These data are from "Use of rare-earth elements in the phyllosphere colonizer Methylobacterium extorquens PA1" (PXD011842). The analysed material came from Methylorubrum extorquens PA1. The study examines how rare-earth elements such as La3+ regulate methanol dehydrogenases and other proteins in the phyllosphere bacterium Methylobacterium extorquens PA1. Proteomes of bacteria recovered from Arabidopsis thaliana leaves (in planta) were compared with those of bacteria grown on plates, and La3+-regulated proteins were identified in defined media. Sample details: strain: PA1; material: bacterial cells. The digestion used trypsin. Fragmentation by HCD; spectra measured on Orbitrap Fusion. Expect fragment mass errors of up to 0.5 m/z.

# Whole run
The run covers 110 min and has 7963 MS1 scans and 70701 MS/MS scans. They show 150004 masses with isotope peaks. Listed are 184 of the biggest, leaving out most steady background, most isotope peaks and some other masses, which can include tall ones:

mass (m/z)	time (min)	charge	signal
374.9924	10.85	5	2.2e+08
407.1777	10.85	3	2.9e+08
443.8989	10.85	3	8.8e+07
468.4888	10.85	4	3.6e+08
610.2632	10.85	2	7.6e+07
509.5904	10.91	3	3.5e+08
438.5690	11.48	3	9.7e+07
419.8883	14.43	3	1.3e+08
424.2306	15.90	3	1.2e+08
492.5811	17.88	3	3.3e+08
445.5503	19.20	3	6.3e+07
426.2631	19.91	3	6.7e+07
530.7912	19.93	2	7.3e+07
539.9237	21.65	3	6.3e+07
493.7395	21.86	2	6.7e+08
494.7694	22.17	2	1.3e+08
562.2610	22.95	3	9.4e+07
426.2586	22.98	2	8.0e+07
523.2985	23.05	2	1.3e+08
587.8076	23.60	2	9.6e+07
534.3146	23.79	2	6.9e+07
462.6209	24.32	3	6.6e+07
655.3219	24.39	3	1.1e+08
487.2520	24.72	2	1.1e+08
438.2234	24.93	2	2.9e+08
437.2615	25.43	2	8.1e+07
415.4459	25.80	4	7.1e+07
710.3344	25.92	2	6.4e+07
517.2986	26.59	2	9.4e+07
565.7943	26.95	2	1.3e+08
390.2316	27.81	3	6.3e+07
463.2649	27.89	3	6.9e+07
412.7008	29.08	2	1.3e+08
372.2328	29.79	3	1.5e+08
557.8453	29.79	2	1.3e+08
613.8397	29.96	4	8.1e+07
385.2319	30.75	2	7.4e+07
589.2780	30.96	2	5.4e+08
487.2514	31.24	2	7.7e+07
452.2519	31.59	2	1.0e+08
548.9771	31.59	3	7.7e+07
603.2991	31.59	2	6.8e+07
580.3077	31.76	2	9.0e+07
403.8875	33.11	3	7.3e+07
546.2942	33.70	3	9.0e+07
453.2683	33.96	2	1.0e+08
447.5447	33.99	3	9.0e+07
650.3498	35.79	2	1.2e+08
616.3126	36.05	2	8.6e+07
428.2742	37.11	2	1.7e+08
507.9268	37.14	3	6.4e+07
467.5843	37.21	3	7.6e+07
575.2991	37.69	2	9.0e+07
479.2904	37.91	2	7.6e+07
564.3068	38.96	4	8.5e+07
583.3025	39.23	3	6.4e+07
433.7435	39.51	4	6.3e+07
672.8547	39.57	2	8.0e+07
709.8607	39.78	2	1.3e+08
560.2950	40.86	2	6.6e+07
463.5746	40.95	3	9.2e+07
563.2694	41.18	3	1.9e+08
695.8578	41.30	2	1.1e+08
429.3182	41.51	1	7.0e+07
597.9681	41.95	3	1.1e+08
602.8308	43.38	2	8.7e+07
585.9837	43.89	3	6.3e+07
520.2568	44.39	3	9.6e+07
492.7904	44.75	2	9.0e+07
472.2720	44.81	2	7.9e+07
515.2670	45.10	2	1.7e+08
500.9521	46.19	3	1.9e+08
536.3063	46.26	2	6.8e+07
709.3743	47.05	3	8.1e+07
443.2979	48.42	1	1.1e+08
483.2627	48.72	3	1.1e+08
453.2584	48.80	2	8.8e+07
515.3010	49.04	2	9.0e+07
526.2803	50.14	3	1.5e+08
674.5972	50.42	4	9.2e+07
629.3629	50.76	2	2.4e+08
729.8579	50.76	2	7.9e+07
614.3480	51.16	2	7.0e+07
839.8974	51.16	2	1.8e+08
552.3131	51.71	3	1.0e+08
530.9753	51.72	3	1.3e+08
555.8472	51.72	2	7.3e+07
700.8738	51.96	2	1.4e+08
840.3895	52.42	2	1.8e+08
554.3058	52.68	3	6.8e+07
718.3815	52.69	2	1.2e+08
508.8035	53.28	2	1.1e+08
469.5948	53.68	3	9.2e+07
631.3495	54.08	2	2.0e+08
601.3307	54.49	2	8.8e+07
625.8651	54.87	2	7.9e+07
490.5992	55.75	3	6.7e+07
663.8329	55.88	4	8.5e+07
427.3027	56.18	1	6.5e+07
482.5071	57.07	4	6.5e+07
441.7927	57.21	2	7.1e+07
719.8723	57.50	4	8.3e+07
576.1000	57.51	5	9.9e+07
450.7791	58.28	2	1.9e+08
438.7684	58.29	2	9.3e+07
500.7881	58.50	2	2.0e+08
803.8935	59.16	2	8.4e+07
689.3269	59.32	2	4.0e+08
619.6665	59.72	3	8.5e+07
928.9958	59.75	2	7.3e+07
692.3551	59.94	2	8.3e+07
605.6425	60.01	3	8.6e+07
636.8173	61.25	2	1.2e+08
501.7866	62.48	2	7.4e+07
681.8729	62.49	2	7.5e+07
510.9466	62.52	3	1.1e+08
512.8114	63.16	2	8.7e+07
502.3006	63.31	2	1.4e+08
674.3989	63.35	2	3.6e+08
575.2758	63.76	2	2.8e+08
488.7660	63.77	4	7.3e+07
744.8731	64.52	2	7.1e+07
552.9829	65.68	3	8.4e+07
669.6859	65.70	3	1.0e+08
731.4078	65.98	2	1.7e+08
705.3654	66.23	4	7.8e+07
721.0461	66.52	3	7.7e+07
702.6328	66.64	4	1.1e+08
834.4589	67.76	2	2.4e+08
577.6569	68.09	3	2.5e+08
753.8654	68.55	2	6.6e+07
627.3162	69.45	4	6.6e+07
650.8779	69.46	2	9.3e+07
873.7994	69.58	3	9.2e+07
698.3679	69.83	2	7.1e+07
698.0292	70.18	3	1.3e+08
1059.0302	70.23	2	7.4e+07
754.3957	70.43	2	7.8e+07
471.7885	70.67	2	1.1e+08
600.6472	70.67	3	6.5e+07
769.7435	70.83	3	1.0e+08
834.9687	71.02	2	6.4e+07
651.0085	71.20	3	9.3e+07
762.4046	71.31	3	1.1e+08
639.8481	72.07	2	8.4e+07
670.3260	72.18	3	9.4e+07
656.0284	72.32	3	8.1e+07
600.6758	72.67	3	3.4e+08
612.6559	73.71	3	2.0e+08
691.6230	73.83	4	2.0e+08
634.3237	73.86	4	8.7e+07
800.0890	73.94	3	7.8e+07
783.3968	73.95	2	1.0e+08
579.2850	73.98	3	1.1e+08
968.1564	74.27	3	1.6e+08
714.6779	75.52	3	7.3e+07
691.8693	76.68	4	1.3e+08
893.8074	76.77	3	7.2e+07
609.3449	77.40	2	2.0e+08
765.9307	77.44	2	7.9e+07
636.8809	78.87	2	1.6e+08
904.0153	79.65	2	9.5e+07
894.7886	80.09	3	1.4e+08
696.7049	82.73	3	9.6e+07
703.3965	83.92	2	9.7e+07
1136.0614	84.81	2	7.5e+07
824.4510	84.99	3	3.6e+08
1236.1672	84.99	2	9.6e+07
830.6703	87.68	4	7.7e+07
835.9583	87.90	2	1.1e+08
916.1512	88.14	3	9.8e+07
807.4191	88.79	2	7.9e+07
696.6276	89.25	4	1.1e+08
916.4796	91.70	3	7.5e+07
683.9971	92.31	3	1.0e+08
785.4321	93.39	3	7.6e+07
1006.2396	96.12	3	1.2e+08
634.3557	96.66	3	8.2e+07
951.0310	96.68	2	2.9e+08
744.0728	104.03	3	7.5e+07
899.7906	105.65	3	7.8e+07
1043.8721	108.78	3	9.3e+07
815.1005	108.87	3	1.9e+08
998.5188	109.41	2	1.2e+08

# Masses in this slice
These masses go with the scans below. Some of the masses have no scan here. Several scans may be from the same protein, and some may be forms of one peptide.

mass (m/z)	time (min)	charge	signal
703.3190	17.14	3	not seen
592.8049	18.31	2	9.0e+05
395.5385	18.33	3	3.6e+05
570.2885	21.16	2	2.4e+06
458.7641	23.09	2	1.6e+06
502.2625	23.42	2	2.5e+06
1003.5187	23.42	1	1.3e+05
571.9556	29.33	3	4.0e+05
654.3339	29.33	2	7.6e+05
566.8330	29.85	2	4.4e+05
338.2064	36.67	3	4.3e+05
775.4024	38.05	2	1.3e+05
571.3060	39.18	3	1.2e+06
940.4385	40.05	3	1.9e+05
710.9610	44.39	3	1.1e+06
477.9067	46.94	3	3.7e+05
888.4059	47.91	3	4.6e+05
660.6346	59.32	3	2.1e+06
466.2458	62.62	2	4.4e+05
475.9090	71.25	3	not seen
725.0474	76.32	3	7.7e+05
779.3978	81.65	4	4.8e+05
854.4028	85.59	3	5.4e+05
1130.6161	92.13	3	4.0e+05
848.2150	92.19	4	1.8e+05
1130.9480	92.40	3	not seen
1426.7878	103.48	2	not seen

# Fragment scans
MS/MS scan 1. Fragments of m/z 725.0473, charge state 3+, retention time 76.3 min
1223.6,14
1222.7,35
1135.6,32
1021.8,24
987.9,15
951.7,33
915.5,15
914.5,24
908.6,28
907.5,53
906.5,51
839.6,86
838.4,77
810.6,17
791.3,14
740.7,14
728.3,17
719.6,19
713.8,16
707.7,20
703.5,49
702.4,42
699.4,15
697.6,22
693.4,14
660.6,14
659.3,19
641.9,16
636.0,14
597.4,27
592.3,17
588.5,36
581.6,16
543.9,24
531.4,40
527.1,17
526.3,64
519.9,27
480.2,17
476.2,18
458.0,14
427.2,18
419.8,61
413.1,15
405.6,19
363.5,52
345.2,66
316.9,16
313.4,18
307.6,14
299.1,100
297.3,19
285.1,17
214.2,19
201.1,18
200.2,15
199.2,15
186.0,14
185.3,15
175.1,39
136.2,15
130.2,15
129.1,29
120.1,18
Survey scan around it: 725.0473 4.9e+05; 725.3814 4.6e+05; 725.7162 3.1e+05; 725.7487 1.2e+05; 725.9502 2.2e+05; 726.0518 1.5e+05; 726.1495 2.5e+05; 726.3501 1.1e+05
Annotation: 175.1 is y(1) +R, 345.2 is y(3) +GI, 531.4 is y(4) +W, 588.5 is y(5) +G, 702.4 is y(6) +N, 906.5 is y(8) +GF, 1135.6 is y(10) +ND, 1222.7 is y(11) +S, 526.3 is b(6), 597.4 is b(7) +A, 363.5 is b(8)++ +Q, 838.4 is b(9) +L, 419.8 is b(9)++, 951.7 is b(10) +L, 519.9 is b(11)++ +S, 129.1 is a(1), 200.2 is a(2), 299.1 is b(3) or b(7)++, 120.1 is imm. F, 1223.6 is y(11) iso1
Plausible peptides:
* RAAGVAAQLLSNDGFNGWGIR | 98%
From: Amylo-alpha-1,6-glucosidase (BK022_09855, A0A1S1PA09, Methylorubrum extorquens)

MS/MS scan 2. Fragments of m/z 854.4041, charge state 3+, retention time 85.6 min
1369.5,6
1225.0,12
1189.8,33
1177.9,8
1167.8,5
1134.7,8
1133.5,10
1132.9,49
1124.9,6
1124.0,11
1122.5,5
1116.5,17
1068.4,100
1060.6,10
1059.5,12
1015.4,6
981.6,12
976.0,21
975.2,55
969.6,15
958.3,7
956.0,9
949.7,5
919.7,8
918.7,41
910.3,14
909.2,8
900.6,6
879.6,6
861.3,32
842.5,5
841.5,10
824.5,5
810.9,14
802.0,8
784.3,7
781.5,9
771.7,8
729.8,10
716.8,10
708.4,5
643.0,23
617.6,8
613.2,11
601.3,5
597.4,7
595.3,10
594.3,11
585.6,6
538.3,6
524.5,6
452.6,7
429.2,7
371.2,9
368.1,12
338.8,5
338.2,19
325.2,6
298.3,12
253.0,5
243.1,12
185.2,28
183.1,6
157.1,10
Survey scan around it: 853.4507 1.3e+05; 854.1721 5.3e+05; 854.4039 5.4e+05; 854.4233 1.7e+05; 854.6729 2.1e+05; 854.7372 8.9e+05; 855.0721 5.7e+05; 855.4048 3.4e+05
Annotation: 538.3 is y(4), 784.3 is y(6) +FV, 643.0 is y(11)++, 918.7 is y(16)++, 975.2 is y(17)++ +I, 1068.4 is y(18)++ +W, 1132.9 is y(19)++ +E, 1225.0 is y(21)++ +AL, 185.2 is b(2) +LA, 298.3 is b(3) +L, 613.2 is b(5) +EW, 157.1 is a(2) or y(1)-H2O, 841.5 is y(7) or b(7), 861.3 is b(15)++ or y(15)++, 1124.0 is y(19)-NH3++ or y(19)-H2O++
Plausible peptides:
* LALEWIDTYGDRDGDGFVEYAR | 99%
From: Amylo-alpha-1,6-glucosidase (BK022_09855, A0A1S1PA09, Methylorubrum extorquens)

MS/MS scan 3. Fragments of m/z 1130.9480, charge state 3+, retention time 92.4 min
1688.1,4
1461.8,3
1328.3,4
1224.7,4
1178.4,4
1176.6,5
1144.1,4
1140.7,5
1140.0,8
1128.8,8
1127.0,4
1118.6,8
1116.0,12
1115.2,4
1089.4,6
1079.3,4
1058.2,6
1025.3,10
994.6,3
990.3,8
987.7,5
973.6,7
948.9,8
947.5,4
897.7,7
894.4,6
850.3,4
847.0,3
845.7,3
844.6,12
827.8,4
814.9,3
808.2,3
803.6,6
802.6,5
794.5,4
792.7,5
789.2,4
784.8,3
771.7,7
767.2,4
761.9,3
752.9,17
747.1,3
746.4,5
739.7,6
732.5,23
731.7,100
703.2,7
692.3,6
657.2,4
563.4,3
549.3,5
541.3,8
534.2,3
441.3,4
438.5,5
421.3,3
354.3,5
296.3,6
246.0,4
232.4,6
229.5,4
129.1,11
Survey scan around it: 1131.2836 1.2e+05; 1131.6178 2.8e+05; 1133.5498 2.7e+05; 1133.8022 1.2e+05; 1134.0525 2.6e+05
Annotation: 232.4 is y(2) +GR, 1140.0 is y(11), 731.7 is y(14)++ +PPQ, 1688.1 is y(16) +PE, 844.6 is y(16)++, 894.4 is y(17)++ +V, 1058.2 is y(20)++ +EQA, 438.5 is b(4), 948.9 is b(9), 703.2 is b(13)++, 767.2 is b(14)++ +Q
Plausible peptides:
* KVPIPNAVEEVVEQAVPEPPQPVTEATPIVGR via the M+1 peak | 70%
* KVPIPNAVEEVVEQ(deam)AVPEPPQPVTEATPIVGR | 5%
Deamidation and a 13C precursor both add about 1 Da.
From: Uncharacterized protein (TK0001_1822, A0A1P8QQM0, Methylorubrum extorquens), if the peptide is right

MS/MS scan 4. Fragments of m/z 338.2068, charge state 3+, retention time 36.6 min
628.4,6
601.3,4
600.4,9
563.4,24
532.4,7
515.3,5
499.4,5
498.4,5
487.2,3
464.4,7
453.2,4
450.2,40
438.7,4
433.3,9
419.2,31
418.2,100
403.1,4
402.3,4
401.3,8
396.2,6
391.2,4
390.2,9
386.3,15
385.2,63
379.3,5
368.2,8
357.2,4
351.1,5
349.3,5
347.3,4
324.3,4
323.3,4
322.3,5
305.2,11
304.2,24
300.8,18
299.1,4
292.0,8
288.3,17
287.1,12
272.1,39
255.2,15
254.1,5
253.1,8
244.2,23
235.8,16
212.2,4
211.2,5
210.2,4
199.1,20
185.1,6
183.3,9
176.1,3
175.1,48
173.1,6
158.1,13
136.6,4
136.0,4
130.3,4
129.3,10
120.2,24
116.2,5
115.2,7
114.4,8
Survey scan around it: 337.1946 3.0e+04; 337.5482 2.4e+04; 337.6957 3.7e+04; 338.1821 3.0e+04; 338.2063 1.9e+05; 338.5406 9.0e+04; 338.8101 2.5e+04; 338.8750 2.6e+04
Annotation: 175.1 is y(1) +R, 272.1 is y(2) +P, 385.2 is y(3) +L, 498.4 is y(4) +I, 433.3 is y(7)++ +RNP, 304.2 is b(2) +FR, 418.2 is b(3) +N, 515.3 is b(4) +P, 628.4 is b(5) +I, 158.1 is y(1)-NH3, 255.2 is y(2)-NH3, 368.2 is y(3)-NH3, 287.1 is b(2)-NH3, 390.2 is a(3), 386.3 is y(3) iso1, 419.2 is b(3) iso1
Plausible peptides:
* FRNPILPR | 99%
From: Amylo-alpha-1,6-glucosidase (BK022_09855, A0A1S1PA09, Methylorubrum extorquens)

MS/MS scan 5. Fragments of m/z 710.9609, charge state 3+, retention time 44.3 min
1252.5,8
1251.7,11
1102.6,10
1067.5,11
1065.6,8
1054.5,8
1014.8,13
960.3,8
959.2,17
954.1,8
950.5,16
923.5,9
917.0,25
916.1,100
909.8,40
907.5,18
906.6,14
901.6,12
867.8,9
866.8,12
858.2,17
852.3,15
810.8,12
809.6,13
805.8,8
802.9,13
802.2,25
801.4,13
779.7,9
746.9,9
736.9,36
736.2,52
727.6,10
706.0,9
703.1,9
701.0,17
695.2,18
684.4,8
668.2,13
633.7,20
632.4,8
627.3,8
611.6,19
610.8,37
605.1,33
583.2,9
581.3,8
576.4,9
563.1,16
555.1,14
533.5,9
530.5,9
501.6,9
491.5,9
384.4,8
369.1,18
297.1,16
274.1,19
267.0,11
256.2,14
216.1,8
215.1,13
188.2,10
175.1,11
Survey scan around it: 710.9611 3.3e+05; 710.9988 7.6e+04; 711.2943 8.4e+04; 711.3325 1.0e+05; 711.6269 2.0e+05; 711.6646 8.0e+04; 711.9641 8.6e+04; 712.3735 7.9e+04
Annotation: no ion series assigned
Plausible peptides: no reliable match

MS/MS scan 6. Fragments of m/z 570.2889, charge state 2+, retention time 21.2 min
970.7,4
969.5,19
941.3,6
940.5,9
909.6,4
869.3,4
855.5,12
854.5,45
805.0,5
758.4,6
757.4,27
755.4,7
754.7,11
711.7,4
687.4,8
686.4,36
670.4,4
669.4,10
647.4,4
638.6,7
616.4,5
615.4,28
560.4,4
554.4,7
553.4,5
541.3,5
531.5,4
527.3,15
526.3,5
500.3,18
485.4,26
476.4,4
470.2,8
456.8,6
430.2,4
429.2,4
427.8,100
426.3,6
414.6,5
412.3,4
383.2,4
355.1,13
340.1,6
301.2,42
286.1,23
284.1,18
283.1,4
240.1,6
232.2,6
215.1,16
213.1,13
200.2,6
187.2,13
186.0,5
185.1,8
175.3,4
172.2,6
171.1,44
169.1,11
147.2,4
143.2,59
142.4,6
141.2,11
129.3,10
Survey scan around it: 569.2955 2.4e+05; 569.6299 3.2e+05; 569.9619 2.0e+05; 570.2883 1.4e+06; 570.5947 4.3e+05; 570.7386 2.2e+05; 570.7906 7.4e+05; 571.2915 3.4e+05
Annotation: 147.2 is y(1) +K, 301.2 is y(3) +PG, 429.2 is y(4) +Q, 500.3 is y(5) +A, 615.4 is y(6) +D, 686.4 is y(7) +A, 757.4 is y(8) +A, 854.5 is y(9) +P, 427.8 is y(9)++, 969.5 is y(10) +D, 485.4 is y(10)++, 171.1 is b(2) +AV, 286.1 is b(3) +D, 383.2 is b(4) +P, 187.2 is y(2)-NH3, 283.1 is y(3)-H2O, 284.1 is y(3)-NH3, 412.3 is y(4)-NH3, 669.4 is y(7)-NH3, 143.2 is a(2), 426.3 is a(5), 616.4 is y(6) iso1, 670.4 is y(7)-NH3 iso1, 687.4 is y(7) iso1, 758.4 is y(8) iso1, 855.5 is y(9) iso1, 970.7 is y(10) iso1
Plausible peptides:
* AVDPAADAQPGK | 99%
From: Amylo-alpha-1,6-glucosidase (BK022_09855, A0A1S1PA09, Methylorubrum extorquens)

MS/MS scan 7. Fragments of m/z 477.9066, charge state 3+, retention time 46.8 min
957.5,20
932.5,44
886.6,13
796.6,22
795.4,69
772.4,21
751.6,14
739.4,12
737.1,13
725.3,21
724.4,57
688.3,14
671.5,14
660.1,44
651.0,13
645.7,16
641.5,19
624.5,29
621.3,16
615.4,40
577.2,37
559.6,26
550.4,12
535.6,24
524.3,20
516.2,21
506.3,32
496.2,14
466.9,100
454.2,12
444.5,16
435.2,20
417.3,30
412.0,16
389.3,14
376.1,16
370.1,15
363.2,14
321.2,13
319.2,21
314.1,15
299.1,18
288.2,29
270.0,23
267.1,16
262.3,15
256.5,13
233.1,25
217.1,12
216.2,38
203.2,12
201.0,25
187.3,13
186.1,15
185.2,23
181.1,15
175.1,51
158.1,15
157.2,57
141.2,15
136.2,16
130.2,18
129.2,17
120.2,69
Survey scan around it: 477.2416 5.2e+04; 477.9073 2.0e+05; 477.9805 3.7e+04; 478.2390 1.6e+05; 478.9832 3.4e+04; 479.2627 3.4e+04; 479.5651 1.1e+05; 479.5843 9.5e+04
Annotation: 175.1 is y(1) +R, 577.2 is y(5), 724.4 is y(6) +F, 363.2 is y(6)++, 795.4 is y(7) +A, 932.5 is y(8) +H, 466.9 is y(8)++, 516.2 is y(9)++ +V, 624.5 is y(11)++ +ES, 660.1 is y(12)++ +A, 185.2 is b(2) +LA, 314.1 is b(3) +E, 319.2 is b(6)++ +SVH, 506.3 is b(10)++, 157.2 is a(2) or y(1)-H2O, 120.2 is imm. F, 725.3 is y(6) iso1, 796.6 is y(7) iso1
Plausible peptides:
* LAESVHAFVGMDR | 99%
From: tRNA threonylcarbamoyladenosine biosynthesis protein TsaE (Mchl_4895, B7KSJ2, Methylorubrum extorquens)

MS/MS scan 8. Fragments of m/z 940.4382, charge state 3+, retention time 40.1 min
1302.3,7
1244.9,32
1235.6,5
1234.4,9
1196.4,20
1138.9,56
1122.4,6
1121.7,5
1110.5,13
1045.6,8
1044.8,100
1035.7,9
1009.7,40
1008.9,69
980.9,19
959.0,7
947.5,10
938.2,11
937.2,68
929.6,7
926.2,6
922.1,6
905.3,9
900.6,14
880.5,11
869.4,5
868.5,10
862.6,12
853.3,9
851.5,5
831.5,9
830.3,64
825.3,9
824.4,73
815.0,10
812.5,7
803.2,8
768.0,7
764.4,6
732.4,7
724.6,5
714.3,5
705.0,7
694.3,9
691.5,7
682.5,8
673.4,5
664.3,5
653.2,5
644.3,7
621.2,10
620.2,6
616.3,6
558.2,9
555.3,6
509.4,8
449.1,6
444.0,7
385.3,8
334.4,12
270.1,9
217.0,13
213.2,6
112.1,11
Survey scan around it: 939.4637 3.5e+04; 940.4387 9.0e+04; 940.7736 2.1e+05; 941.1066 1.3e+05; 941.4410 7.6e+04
Annotation: 334.4 is y(6)++, 449.1 is y(8)++ +QT, 824.4 is y(16)++, 937.2 is y(18)++ +PQ, 980.9 is y(19)++ +S, 1008.9 is y(20)++ +G, 673.4 is y(20)+++, 1044.8 is y(21)++ +A, 1110.5 is y(22)++ +M, 1138.9 is y(23)++ +G, 1196.4 is y(24)++ +D, 1244.9 is y(25)++ +P, 830.3 is y(25)+++, 1302.3 is y(26)++ +D, 217.0 is b(2) +SE, 732.4 is b(7), 803.2 is b(8) +A, 947.5 is b(10) +GS, 1035.7 is y(21)-H2O++, 714.3 is b(7)-H2O, 929.6 is b(10)-H2O
Plausible peptides:
* SEDPDGMAGSPQPGPSQGEVQTPAAPRR | 99%
From: tRNA threonylcarbamoyladenosine biosynthesis protein TsaE (Mchl_4895, B7KSJ2, Methylorubrum extorquens)

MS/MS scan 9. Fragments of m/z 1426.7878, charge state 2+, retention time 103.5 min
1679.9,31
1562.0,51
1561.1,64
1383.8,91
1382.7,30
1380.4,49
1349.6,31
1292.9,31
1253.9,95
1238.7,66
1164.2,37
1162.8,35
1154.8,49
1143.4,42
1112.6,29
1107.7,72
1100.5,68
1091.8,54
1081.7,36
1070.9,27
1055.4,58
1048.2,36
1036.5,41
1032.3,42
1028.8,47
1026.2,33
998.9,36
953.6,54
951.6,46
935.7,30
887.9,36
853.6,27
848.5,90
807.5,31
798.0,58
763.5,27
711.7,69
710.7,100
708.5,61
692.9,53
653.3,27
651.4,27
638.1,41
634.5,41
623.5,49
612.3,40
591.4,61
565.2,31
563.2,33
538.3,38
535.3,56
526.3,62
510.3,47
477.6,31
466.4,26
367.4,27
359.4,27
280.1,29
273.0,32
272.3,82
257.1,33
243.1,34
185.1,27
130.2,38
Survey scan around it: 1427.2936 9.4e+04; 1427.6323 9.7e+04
Annotation: 272.3 is y(2) +PR, 710.7 is y(6), 1561.1 is y(14), 1292.9 is b(12), 367.4 is y(3)-H2O, 466.4 is y(4)-H2O, 1562.0 is y(14) iso1
Plausible peptides:
* ILPSLLVAEVQEPEVEPGIEPEVLPR | 60%
From: Uncharacterized protein (TK0001_1822, A0A1P8QQM0, Methylorubrum extorquens), if the peptide is right

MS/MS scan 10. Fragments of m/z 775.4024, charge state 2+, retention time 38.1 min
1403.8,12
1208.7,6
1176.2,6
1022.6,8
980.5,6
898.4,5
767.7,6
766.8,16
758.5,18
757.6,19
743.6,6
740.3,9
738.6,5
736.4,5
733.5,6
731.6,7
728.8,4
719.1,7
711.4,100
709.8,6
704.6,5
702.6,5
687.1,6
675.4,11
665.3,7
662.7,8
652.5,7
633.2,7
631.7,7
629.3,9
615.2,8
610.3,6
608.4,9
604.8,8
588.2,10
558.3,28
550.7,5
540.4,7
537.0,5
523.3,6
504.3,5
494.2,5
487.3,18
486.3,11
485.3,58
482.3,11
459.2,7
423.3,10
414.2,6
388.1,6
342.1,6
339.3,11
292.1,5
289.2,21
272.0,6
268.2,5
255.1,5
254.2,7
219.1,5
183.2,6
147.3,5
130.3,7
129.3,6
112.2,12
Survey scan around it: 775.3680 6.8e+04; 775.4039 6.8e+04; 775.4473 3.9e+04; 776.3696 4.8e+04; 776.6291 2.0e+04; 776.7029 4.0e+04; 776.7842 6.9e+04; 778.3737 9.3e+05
Annotation: 147.3 is y(1) +K, 523.3 is y(4) +NFD, 652.5 is y(5) +E, 1022.6 is y(8) +TLR, 675.4 is y(12)++, 719.1 is y(13)++ +S, 414.2 is b(5), 629.3 is b(7) +NT, 898.4 is b(9) +LR, 1403.8 is b(13), 129.3 is y(1)-H2O, 183.2 is b(2)-H2O, 254.2 is b(3)-H2O
Plausible peptides:
* LSAAANTLRENFDK | 99%
From: Amylo-alpha-1,6-glucosidase (BK022_09855, A0A1S1PA09, Methylorubrum extorquens)

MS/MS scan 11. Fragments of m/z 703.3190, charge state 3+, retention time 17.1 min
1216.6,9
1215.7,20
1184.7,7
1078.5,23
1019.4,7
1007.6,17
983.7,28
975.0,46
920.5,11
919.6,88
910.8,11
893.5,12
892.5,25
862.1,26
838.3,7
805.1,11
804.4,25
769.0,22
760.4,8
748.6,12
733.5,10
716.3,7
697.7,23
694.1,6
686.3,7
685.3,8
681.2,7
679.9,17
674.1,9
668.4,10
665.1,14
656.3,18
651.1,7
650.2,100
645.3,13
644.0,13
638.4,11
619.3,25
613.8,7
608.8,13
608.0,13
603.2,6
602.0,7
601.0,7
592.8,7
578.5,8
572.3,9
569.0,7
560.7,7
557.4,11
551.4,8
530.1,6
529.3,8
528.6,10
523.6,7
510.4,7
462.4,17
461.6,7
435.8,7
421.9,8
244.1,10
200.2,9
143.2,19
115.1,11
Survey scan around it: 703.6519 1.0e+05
Annotation: 619.3 is y(6), 748.6 is y(7) +E, 892.5 is y(9) +GS, 1007.6 is y(10) +D, 1078.5 is y(11) +A, 1215.7 is y(12) +H, 665.1 is y(13)++ +L, 733.5 is y(14)++ +H, 769.0 is y(15)++ +A, 804.4 is y(16)++ +A, 862.1 is y(17)++ +D, 919.6 is y(18)++ +D, 983.7 is y(19)++ +Q, 679.9 is y(20)+++ +A, 143.2 is b(2) +AA, 572.3 is b(6), 551.4 is b(11)++, 650.2 is y(19)-H2O+++, 115.1 is a(2), 697.7 is p-H2O+++
Plausible peptides:
* AAQDDAAHLHADGSEGQTASR | 99%
From: Amylo-alpha-1,6-glucosidase (BK022_09855, A0A1S1PA09, Methylorubrum extorquens)

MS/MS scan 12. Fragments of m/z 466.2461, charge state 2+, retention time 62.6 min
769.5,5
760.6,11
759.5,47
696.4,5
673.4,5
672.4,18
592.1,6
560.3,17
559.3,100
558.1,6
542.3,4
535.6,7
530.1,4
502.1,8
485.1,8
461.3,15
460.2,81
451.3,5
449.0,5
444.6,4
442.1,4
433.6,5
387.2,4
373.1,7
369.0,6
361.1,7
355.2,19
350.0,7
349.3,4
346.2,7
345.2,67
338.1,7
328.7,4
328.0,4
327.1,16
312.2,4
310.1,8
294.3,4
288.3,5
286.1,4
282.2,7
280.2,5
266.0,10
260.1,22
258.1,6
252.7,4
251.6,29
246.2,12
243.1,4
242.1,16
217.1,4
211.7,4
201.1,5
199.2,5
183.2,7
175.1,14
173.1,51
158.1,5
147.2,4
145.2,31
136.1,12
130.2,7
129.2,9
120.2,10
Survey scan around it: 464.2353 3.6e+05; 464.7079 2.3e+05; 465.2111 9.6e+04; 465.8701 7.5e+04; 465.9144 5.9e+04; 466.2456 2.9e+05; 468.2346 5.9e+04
Annotation: 175.1 is y(1) +R, 246.2 is y(2) +A, 559.3 is y(5) +SPE, 280.2 is y(5)++, 672.4 is y(6) +L, 260.1 is b(3) +GTT, 373.1 is b(4) +L, 460.2 is b(5) +S, 158.1 is y(1)-NH3, 542.3 is y(5)-NH3, 242.1 is b(3)-H2O, 355.2 is b(4)-H2O, 442.1 is b(5)-H2O, 461.3 is b(5) iso1, 560.3 is y(5) iso1, 673.4 is y(6) iso1
Plausible peptides:
* GTTLSPEAR | 98%
From: tRNA threonylcarbamoyladenosine biosynthesis protein TsaE (Mchl_4895, B7KSJ2, Methylorubrum extorquens)

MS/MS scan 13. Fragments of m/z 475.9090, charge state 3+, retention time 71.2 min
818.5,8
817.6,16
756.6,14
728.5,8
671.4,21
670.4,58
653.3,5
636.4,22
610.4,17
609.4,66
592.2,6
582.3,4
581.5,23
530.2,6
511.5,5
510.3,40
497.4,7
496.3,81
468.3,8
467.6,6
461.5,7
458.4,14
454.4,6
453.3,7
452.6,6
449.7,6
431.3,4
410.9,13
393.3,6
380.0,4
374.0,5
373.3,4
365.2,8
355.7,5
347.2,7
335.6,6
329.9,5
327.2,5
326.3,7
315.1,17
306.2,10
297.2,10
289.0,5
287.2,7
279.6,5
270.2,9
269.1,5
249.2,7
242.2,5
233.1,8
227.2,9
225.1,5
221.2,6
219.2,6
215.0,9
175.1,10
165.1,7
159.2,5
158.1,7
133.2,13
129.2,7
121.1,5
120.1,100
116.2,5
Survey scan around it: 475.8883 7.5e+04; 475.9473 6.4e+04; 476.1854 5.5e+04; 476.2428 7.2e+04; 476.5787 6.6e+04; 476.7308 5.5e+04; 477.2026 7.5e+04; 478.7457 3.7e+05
Annotation: 175.1 is y(1) +R, 306.2 is y(2) +M, 453.3 is y(3) +F, 227.2 is y(3)++, 510.3 is y(4) +G, 670.4 is y(5) +C(cam), 530.2 is y(8)++ +ELF, 270.2 is b(2) +RL, 496.3 is b(4) +PE, 609.4 is b(5) +L, 158.1 is y(1)-NH3, 653.3 is y(5)-NH3, 129.2 is a(1), 242.2 is a(2), 468.3 is a(4), 120.1 is imm. F, 497.4 is b(4) iso1, 511.5 is y(4) iso1, 610.4 is b(5) iso1, 671.4 is y(5) iso1
Plausible peptides:
* RLPELFC(cam)GFMR | 99%
From: Amylo-alpha-1,6-glucosidase (BK022_09855, A0A1S1PA09, Methylorubrum extorquens)

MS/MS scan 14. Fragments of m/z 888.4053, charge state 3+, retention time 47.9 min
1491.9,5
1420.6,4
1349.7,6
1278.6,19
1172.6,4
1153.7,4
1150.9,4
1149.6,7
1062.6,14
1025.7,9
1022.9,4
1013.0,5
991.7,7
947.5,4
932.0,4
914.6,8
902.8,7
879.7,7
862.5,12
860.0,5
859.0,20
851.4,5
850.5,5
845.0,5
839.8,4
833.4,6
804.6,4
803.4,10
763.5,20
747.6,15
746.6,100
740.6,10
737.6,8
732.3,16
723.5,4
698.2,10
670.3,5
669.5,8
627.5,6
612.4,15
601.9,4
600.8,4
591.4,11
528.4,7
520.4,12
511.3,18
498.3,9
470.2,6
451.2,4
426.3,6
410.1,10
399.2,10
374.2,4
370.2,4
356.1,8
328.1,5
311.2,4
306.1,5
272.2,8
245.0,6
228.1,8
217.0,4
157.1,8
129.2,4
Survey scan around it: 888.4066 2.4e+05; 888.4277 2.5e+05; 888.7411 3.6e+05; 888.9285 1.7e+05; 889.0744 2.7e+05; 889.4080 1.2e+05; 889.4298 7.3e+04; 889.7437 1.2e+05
Relative to scan 8, the neutral mass is about 156.10 Da lighter. Shared peaks include scan 8's b(2), b(7), b(8) and b(10). Shifted by that mass, divided by the ion's charge: that scan's y(16)++ to 746.6 (y(15)++ here), y(18)++ to 859.0 (y(17)++ here), y(19)++ to 902.8 (y(18)++ here).
Annotation: 272.2 is y(2) +PR, 511.3 is y(5) +PAA, 612.4 is y(6) +T, 740.6 is y(7) +Q, 1025.7 is y(10) +GEV, 1153.7 is y(11) +Q, 669.5 is y(13)++ +PS, 698.2 is y(14)++ +G, 1491.9 is y(15) +P, 746.6 is y(15)++, 859.0 is y(17)++ +PQ, 902.8 is y(18)++ +S, 217.0 is b(2) +SE, 732.3 is b(7), 803.4 is b(8) +A, 947.5 is b(10) +GS, 1172.6 is b(12) +PQ, 157.1 is y(1)-H2O, 723.5 is y(7)-NH3, 737.6 is y(15)-H2O++, 804.6 is b(8) iso1
Plausible peptides:
* SEDPDGMAGSPQPGPSQGEVQTPAAPR | 99%
From: tRNA threonylcarbamoyladenosine biosynthesis protein TsaE (Mchl_4895, B7KSJ2, Methylorubrum extorquens)

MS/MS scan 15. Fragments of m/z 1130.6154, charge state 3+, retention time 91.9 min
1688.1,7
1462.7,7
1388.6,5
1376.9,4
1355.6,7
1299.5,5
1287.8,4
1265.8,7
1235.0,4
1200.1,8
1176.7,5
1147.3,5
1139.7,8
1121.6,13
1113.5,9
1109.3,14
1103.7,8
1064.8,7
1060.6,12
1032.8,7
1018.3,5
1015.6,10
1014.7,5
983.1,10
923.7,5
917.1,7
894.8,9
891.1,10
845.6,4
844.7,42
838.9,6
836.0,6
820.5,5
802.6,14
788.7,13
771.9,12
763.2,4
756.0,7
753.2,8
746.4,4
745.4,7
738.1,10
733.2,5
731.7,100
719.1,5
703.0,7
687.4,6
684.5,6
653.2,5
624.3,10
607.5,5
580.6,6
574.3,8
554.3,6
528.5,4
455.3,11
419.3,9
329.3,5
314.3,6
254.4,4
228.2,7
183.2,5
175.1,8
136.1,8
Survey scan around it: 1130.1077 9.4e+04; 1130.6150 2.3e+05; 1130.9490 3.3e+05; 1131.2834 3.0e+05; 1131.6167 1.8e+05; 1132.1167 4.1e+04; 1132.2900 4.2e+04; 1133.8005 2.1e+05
Annotation: 175.1 is y(1) +R, 1139.7 is y(11), 731.7 is y(14)++ +PPQ, 1688.1 is y(16) +PE, 844.7 is y(16)++, 228.2 is b(2) +KV, 1176.7 is b(11), 703.0 is b(13)++ +VE, 314.3 is y(3)-NH3, 624.3 is y(6)-H2O, 1121.6 is y(11)-H2O, 1060.6 is b(10)-NH3, 1265.8 is b(24)-H2O++, 802.6 is b(15)++ or b(8)-NH3
Plausible peptides:
* KVPIPNAVEEVVEQAVPEPPQPVTEATPIVGR | 85%
From: Uncharacterized protein (TK0001_1822, A0A1P8QQM0, Methylorubrum extorquens)

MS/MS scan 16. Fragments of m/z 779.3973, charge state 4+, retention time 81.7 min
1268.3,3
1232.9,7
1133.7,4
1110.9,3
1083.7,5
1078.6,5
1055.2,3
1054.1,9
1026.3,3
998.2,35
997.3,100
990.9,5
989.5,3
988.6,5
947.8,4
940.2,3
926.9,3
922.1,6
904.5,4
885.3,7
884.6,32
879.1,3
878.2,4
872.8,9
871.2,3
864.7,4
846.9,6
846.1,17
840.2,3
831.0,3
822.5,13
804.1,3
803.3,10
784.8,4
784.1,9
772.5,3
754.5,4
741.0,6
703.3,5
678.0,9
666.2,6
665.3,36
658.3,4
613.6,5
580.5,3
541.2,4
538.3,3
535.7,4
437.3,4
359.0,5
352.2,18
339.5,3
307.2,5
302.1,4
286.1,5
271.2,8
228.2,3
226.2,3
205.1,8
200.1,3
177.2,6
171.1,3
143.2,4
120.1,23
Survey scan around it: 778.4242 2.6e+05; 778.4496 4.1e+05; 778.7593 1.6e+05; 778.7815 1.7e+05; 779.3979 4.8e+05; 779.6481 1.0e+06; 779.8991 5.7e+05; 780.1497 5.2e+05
Annotation: 541.2 is y(4), 678.0 is y(12)++, 803.3 is y(14)++ +HI, 884.6 is y(15)++ +Y, 997.3 is y(17)++ +PQ, 665.3 is y(17)+++, 784.1 is y(20)+++ +ENL, 1232.9 is y(21)++ +D, 822.5 is y(21)+++, 1268.3 is y(22)++ +A, 846.1 is y(22)+++, 205.1 is b(2) +FG, 352.2 is b(3) +F, 872.8 is b(15)-NH3++, 271.2 is y(2)-NH3 or y(4)++, 120.1 is imm. F
Plausible peptides:
* FGFLDADENLPQYHIEAQASLVDRPLR | 99%
From: Amylo-alpha-1,6-glucosidase (BK022_09855, A0A1S1PA09, Methylorubrum extorquens)

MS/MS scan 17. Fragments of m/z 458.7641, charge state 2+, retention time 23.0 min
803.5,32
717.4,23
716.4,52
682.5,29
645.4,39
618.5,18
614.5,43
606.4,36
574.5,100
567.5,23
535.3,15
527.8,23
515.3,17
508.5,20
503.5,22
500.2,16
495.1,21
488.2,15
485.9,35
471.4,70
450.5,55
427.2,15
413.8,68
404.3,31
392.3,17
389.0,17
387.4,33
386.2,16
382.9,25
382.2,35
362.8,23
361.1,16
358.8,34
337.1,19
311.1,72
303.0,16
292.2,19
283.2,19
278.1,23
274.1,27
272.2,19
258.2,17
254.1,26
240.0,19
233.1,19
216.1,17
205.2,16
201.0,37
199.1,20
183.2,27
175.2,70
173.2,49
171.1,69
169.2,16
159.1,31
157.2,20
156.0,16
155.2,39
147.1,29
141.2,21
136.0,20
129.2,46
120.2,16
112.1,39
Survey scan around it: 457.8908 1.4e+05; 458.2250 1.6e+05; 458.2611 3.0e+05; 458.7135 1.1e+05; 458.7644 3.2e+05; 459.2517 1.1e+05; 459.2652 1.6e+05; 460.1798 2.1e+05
Annotation: 175.2 is y(1) +R, 503.5 is y(4) +NTL, 574.5 is y(5) +A, 645.4 is y(6) +A, 716.4 is y(7) +A, 358.8 is y(7)++, 803.5 is y(8) +S, 201.0 is b(2) +LS, 272.2 is b(3) +A, 157.2 is y(1)-H2O, 183.2 is b(2)-H2O, 254.1 is b(3)-H2O, 173.2 is a(2), 717.4 is y(7) iso1
Plausible peptides:
* LSAAANTLR | 99%
From: Amylo-alpha-1,6-glucosidase (BK022_09855, A0A1S1PA09, Methylorubrum extorquens)

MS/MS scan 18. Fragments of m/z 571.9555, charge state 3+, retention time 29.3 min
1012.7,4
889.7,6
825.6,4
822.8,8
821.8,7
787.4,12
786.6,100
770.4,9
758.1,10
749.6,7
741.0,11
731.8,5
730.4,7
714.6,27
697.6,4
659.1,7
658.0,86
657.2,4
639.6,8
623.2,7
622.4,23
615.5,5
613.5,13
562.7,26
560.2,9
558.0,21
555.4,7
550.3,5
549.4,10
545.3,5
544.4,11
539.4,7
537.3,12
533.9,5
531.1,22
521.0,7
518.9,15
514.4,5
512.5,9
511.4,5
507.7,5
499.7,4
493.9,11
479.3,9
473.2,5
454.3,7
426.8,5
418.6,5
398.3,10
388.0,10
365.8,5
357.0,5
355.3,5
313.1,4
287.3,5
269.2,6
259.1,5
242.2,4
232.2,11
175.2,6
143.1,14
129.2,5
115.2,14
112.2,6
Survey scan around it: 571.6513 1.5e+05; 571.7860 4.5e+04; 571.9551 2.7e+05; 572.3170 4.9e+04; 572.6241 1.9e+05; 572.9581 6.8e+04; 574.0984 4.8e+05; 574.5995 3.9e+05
Annotation: 175.2 is y(1) +R, 232.2 is y(2) +G, 531.1 is y(5) +LGE, 388.0 is y(7)++ +RS, 493.9 is y(9)++ +PD, 558.0 is y(10)++ +Q, 622.4 is y(11)++ +E, 658.0 is y(12)++ +A, 714.6 is y(13)++ +L, 758.1 is y(14)++ +S, 786.6 is y(15)++ +G, 821.8 is y(16)++ +A, 143.1 is b(2) +AA, 287.3 is b(4) +GS, 825.6 is b(9), 770.4 is b(16)++, 514.4 is y(5)-NH3, 613.5 is y(11)-H2O++, 269.2 is b(4)-H2O, 115.2 is a(2)
Plausible peptides:
* AAGSLAEQPDRSLGEGR | 99%
From: Amylo-alpha-1,6-glucosidase (BK022_09855, A0A1S1PA09, Methylorubrum extorquens)

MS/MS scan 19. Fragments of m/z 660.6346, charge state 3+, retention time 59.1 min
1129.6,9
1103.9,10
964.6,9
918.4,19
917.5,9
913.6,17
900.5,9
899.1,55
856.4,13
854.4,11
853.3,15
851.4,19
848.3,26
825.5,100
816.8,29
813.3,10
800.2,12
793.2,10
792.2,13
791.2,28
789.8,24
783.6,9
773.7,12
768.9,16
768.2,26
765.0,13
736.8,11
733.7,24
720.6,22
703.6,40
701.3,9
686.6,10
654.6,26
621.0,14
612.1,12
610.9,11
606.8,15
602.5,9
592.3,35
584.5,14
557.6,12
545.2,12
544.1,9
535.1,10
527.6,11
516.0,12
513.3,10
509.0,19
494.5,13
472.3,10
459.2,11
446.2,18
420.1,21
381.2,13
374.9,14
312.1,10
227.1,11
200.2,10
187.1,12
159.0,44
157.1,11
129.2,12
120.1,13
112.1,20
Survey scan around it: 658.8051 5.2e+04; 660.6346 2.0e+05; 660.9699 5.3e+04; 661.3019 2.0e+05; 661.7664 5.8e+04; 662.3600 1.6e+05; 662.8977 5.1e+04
Annotation: 420.1 is y(4), 535.1 is y(5) +D, 592.3 is y(6) +G, 851.4 is y(8) +MQ, 964.6 is y(9) +L, 703.6 is y(13)++, 768.2 is y(14)++ +E, 825.5 is y(15)++ +D, 918.4 is y(16)++ +W, 446.2 is b(4), 917.5 is b(8), 459.2 is b(8)++, 509.0 is b(9)++ +V, 1129.6 is b(10) +L, 157.1 is y(1)-H2O, 159.0 is imm. W
Plausible peptides:
* SGWDEADRVLMQGDASSR | 99%
From: tRNA threonylcarbamoyladenosine biosynthesis protein TsaE (Mchl_4895, B7KSJ2, Methylorubrum extorquens)

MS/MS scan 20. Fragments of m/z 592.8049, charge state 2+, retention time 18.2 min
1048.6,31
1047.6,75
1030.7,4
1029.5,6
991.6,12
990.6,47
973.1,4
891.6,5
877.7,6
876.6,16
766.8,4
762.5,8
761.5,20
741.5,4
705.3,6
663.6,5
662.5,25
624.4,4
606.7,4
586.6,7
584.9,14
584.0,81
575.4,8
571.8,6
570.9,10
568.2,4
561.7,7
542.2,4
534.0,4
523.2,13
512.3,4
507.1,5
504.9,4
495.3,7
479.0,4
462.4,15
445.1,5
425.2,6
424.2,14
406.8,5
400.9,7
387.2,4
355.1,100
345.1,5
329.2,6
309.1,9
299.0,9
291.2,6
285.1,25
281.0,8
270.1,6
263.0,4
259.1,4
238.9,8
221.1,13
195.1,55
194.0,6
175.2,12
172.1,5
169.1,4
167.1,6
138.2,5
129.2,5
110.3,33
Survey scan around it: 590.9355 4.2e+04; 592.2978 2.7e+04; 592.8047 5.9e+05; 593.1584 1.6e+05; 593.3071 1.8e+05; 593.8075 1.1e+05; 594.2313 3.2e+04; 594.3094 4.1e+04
Annotation: 175.2 is y(1) +R, 462.4 is y(4) +SVT, 662.5 is y(6) +TV, 761.5 is y(7) +V, 876.6 is y(8) +D, 990.6 is y(9) +N, 1047.6 is y(10) +G, 195.1 is b(2) +HG, 309.1 is b(3) +N, 424.2 is b(4) +D, 523.2 is b(5) +V, 624.4 is b(6) +T, 1029.5 is y(10)-H2O, 291.2 is b(3)-H2O, 705.3 is b(7)-H2O, 891.6 is b(9)-H2O, 167.1 is a(2), 495.3 is a(5), 281.0 is a(3) or y(5)++, 584.0 is p-H2O++, 663.6 is y(6) iso1, 762.5 is y(7) iso1, 877.7 is y(8) iso1, 991.6 is y(9) iso1, 1048.6 is y(10) iso1
Plausible peptides:
* HGNDVTVSVTR | 99%
From: Amylo-alpha-1,6-glucosidase (BK022_09855, A0A1S1PA09, Methylorubrum extorquens)

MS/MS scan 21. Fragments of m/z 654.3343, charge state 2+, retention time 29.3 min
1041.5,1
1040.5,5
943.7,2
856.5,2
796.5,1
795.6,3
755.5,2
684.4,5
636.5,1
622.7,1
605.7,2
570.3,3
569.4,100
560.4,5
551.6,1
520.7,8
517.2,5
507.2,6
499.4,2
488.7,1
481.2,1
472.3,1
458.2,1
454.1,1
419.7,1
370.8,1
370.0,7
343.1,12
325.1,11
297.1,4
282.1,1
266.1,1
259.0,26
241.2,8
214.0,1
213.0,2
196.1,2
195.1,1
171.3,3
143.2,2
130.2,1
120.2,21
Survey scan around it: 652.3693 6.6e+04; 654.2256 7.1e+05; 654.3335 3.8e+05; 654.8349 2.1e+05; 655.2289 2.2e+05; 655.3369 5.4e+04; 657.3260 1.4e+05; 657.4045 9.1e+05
Annotation: 684.4 is y(6), 755.5 is y(7) +A, 1040.5 is y(10) +PST, 520.7 is y(10)++, 569.4 is y(11)++ +P, 171.3 is b(2) +VA, 325.1 is y(3)-H2O, 560.4 is y(11)-H2O++, 343.1 is y(3) or y(6)++, 1041.5 is y(10) iso1
Plausible peptides:
* VAPPSTAPEDAPR | 99%
From: Uncharacterized protein (TK0001_1822, A0A1P8QQM0, Methylorubrum extorquens)

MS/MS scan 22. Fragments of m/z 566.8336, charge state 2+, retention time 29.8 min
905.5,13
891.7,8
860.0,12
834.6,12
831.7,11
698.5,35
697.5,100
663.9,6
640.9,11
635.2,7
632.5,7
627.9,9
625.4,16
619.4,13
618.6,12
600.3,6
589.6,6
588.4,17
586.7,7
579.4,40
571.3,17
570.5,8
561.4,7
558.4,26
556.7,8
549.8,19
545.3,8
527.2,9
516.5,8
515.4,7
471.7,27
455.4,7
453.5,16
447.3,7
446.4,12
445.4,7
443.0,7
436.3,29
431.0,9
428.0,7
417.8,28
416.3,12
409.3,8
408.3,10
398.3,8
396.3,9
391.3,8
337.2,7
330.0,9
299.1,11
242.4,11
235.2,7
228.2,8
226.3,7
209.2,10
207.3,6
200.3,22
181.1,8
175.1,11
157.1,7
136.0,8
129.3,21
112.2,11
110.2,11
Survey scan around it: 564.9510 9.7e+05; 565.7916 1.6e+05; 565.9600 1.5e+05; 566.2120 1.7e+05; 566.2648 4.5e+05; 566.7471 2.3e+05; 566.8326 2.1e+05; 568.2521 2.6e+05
Annotation: 175.1 is y(1) +R, 416.3 is y(4) +AAV, 600.3 is y(6) +AL, 697.5 is y(7) +P, 834.6 is y(8) +H, 905.5 is y(9) +A, 453.5 is y(9)++, 228.2 is b(2) +NL, 299.1 is b(3) +A, 436.3 is b(4) +H, 157.1 is y(1)-H2O, 398.3 is y(4)-H2O, 515.4 is b(5)-H2O, 516.5 is b(5)-NH3, 200.3 is a(2), 408.3 is a(4), 110.2 is imm. H, 698.5 is y(7) iso1
Plausible peptides:
* NLAHPALAAVR | 99%
From: tRNA threonylcarbamoyladenosine biosynthesis protein TsaE (Mchl_4895, B7KSJ2, Methylorubrum extorquens)

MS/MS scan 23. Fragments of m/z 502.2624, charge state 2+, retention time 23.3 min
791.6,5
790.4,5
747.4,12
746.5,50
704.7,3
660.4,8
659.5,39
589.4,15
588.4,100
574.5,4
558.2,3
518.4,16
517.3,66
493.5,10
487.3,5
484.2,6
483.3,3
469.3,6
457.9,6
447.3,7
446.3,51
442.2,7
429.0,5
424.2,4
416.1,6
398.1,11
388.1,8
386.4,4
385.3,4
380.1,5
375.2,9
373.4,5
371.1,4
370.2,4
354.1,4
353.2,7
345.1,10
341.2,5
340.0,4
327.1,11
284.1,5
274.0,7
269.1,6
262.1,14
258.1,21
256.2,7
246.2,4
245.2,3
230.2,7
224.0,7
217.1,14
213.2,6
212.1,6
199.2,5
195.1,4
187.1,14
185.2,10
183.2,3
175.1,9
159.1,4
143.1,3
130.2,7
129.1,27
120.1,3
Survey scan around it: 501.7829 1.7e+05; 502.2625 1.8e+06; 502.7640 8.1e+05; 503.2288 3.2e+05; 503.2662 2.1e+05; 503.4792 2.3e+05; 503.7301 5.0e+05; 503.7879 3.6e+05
Annotation: 175.1 is y(1) +R, 262.1 is y(2) +S, 375.2 is y(3) +L, 446.3 is y(4) +A, 517.3 is y(5) +A, 588.4 is y(6) +A, 659.5 is y(7) +A, 746.5 is y(8) +S, 129.1 is b(2) +AG, 258.1 is b(3) +E, 345.1 is b(4) +S, 416.1 is b(5) +A, 487.3 is b(6) +A, 558.2 is b(7) +A, 245.2 is y(2)-NH3, 327.1 is b(4)-H2O, 398.1 is b(5)-H2O, 469.3 is b(6)-H2O, 230.2 is a(3), 493.5 is p-H2O++, 447.3 is y(4) iso1, 518.4 is y(5) iso1, 589.4 is y(6) iso1, 660.4 is y(7) iso1, 747.4 is y(8) iso1
Plausible peptides:
* AGESAAAALSR | 99%
From: Amylo-alpha-1,6-glucosidase (BK022_09855, A0A1S1PA09, Methylorubrum extorquens)

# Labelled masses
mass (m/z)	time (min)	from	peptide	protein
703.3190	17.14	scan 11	AAQDDAAHLHADGSEGQTASR	Amylo-alpha-1,6-glucosidase (A0A1S1PA09)
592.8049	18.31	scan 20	HGNDVTVSVTR	Amylo-alpha-1,6-glucosidase (A0A1S1PA09)
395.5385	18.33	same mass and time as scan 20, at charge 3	HGNDVTVSVTR	Amylo-alpha-1,6-glucosidase (A0A1S1PA09)
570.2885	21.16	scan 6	AVDPAADAQPGK	Amylo-alpha-1,6-glucosidase (A0A1S1PA09)
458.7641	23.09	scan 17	LSAAANTLR	Amylo-alpha-1,6-glucosidase (A0A1S1PA09)
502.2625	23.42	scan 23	AGESAAAALSR	Amylo-alpha-1,6-glucosidase (A0A1S1PA09)
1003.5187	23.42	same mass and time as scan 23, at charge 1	AGESAAAALSR	Amylo-alpha-1,6-glucosidase (A0A1S1PA09)
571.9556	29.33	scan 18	AAGSLAEQPDRSLGEGR	Amylo-alpha-1,6-glucosidase (A0A1S1PA09)
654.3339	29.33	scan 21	VAPPSTAPEDAPR	Uncharacterized protein (A0A1P8QQM0)
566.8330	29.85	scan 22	NLAHPALAAVR	tRNA threonylcarbamoyladenosine biosynthesis protein TsaE (B7KSJ2)
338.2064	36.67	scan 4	FRNPILPR	Amylo-alpha-1,6-glucosidase (A0A1S1PA09)
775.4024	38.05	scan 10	LSAAANTLRENFDK	Amylo-alpha-1,6-glucosidase (A0A1S1PA09)
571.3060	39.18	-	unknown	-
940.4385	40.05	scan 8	SEDPDGMAGSPQPGPSQGEVQTPAAPRR	tRNA threonylcarbamoyladenosine biosynthesis protein TsaE (B7KSJ2)
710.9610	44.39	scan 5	unknown	-
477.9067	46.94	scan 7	LAESVHAFVGMDR	tRNA threonylcarbamoyladenosine biosynthesis protein TsaE (B7KSJ2)
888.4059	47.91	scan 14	SEDPDGMAGSPQPGPSQGEVQTPAAPR	tRNA threonylcarbamoyladenosine biosynthesis protein TsaE (B7KSJ2)
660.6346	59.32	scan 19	SGWDEADRVLMQGDASSR	tRNA threonylcarbamoyladenosine biosynthesis protein TsaE (B7KSJ2)
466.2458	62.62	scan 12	GTTLSPEAR	tRNA threonylcarbamoyladenosine biosynthesis protein TsaE (B7KSJ2)
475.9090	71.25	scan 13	RLPELFC(cam)GFMR	Amylo-alpha-1,6-glucosidase (A0A1S1PA09)
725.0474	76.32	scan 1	RAAGVAAQLLSNDGFNGWGIR	Amylo-alpha-1,6-glucosidase (A0A1S1PA09)
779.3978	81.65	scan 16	FGFLDADENLPQYHIEAQASLVDRPLR	Amylo-alpha-1,6-glucosidase (A0A1S1PA09)
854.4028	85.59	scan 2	LALEWIDTYGDRDGDGFVEYAR	Amylo-alpha-1,6-glucosidase (A0A1S1PA09)
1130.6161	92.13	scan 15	KVPIPNAVEEVVEQAVPEPPQPVTEATPIVGR	Uncharacterized protein (A0A1P8QQM0)
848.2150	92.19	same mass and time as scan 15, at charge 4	KVPIPNAVEEVVEQAVPEPPQPVTEATPIVGR	Uncharacterized protein (A0A1P8QQM0)
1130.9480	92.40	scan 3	KVPIPNAVEEVVEQAVPEPPQPVTEATPIVGR via the M+1 peak (uncertain)	Uncharacterized protein (A0A1P8QQM0), if the peptide is right
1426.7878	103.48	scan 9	ILPSLLVAEVQEPEVEPGIEPEVLPR (uncertain)	Uncharacterized protein (A0A1P8QQM0), if the peptide is right

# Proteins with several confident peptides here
- Scans 1, 2, 4, 6, 10, 11, 13, 16, 17, 18, 20 and 23: 12 peptides of Amylo-alpha-1,6-glucosidase (BK022_09855, A0A1S1PA09, Methylorubrum extorquens). These scans cover residues 2-49, 264-291, 389-400, 457-478, 540-553, 594-614, 672-682, 726-733 and 757-767 of its 778 residues.
- Scans 7, 8, 12, 14, 19 and 22: 6 peptides of tRNA threonylcarbamoyladenosine biosynthesis protein TsaE (Mchl_4895, B7KSJ2, Methylorubrum extorquens). These scans cover residues 2-29, 193-210, 249-261, 358-366 and 510-520 of its 542 residues.
- Scans 15 and 21: 2 peptides of Uncharacterized protein (TK0001_1822, A0A1P8QQM0, Methylorubrum extorquens). These scans cover residues 99-111 and 118-149 of its 175 residues. Scans 3 and 9 may belong here too.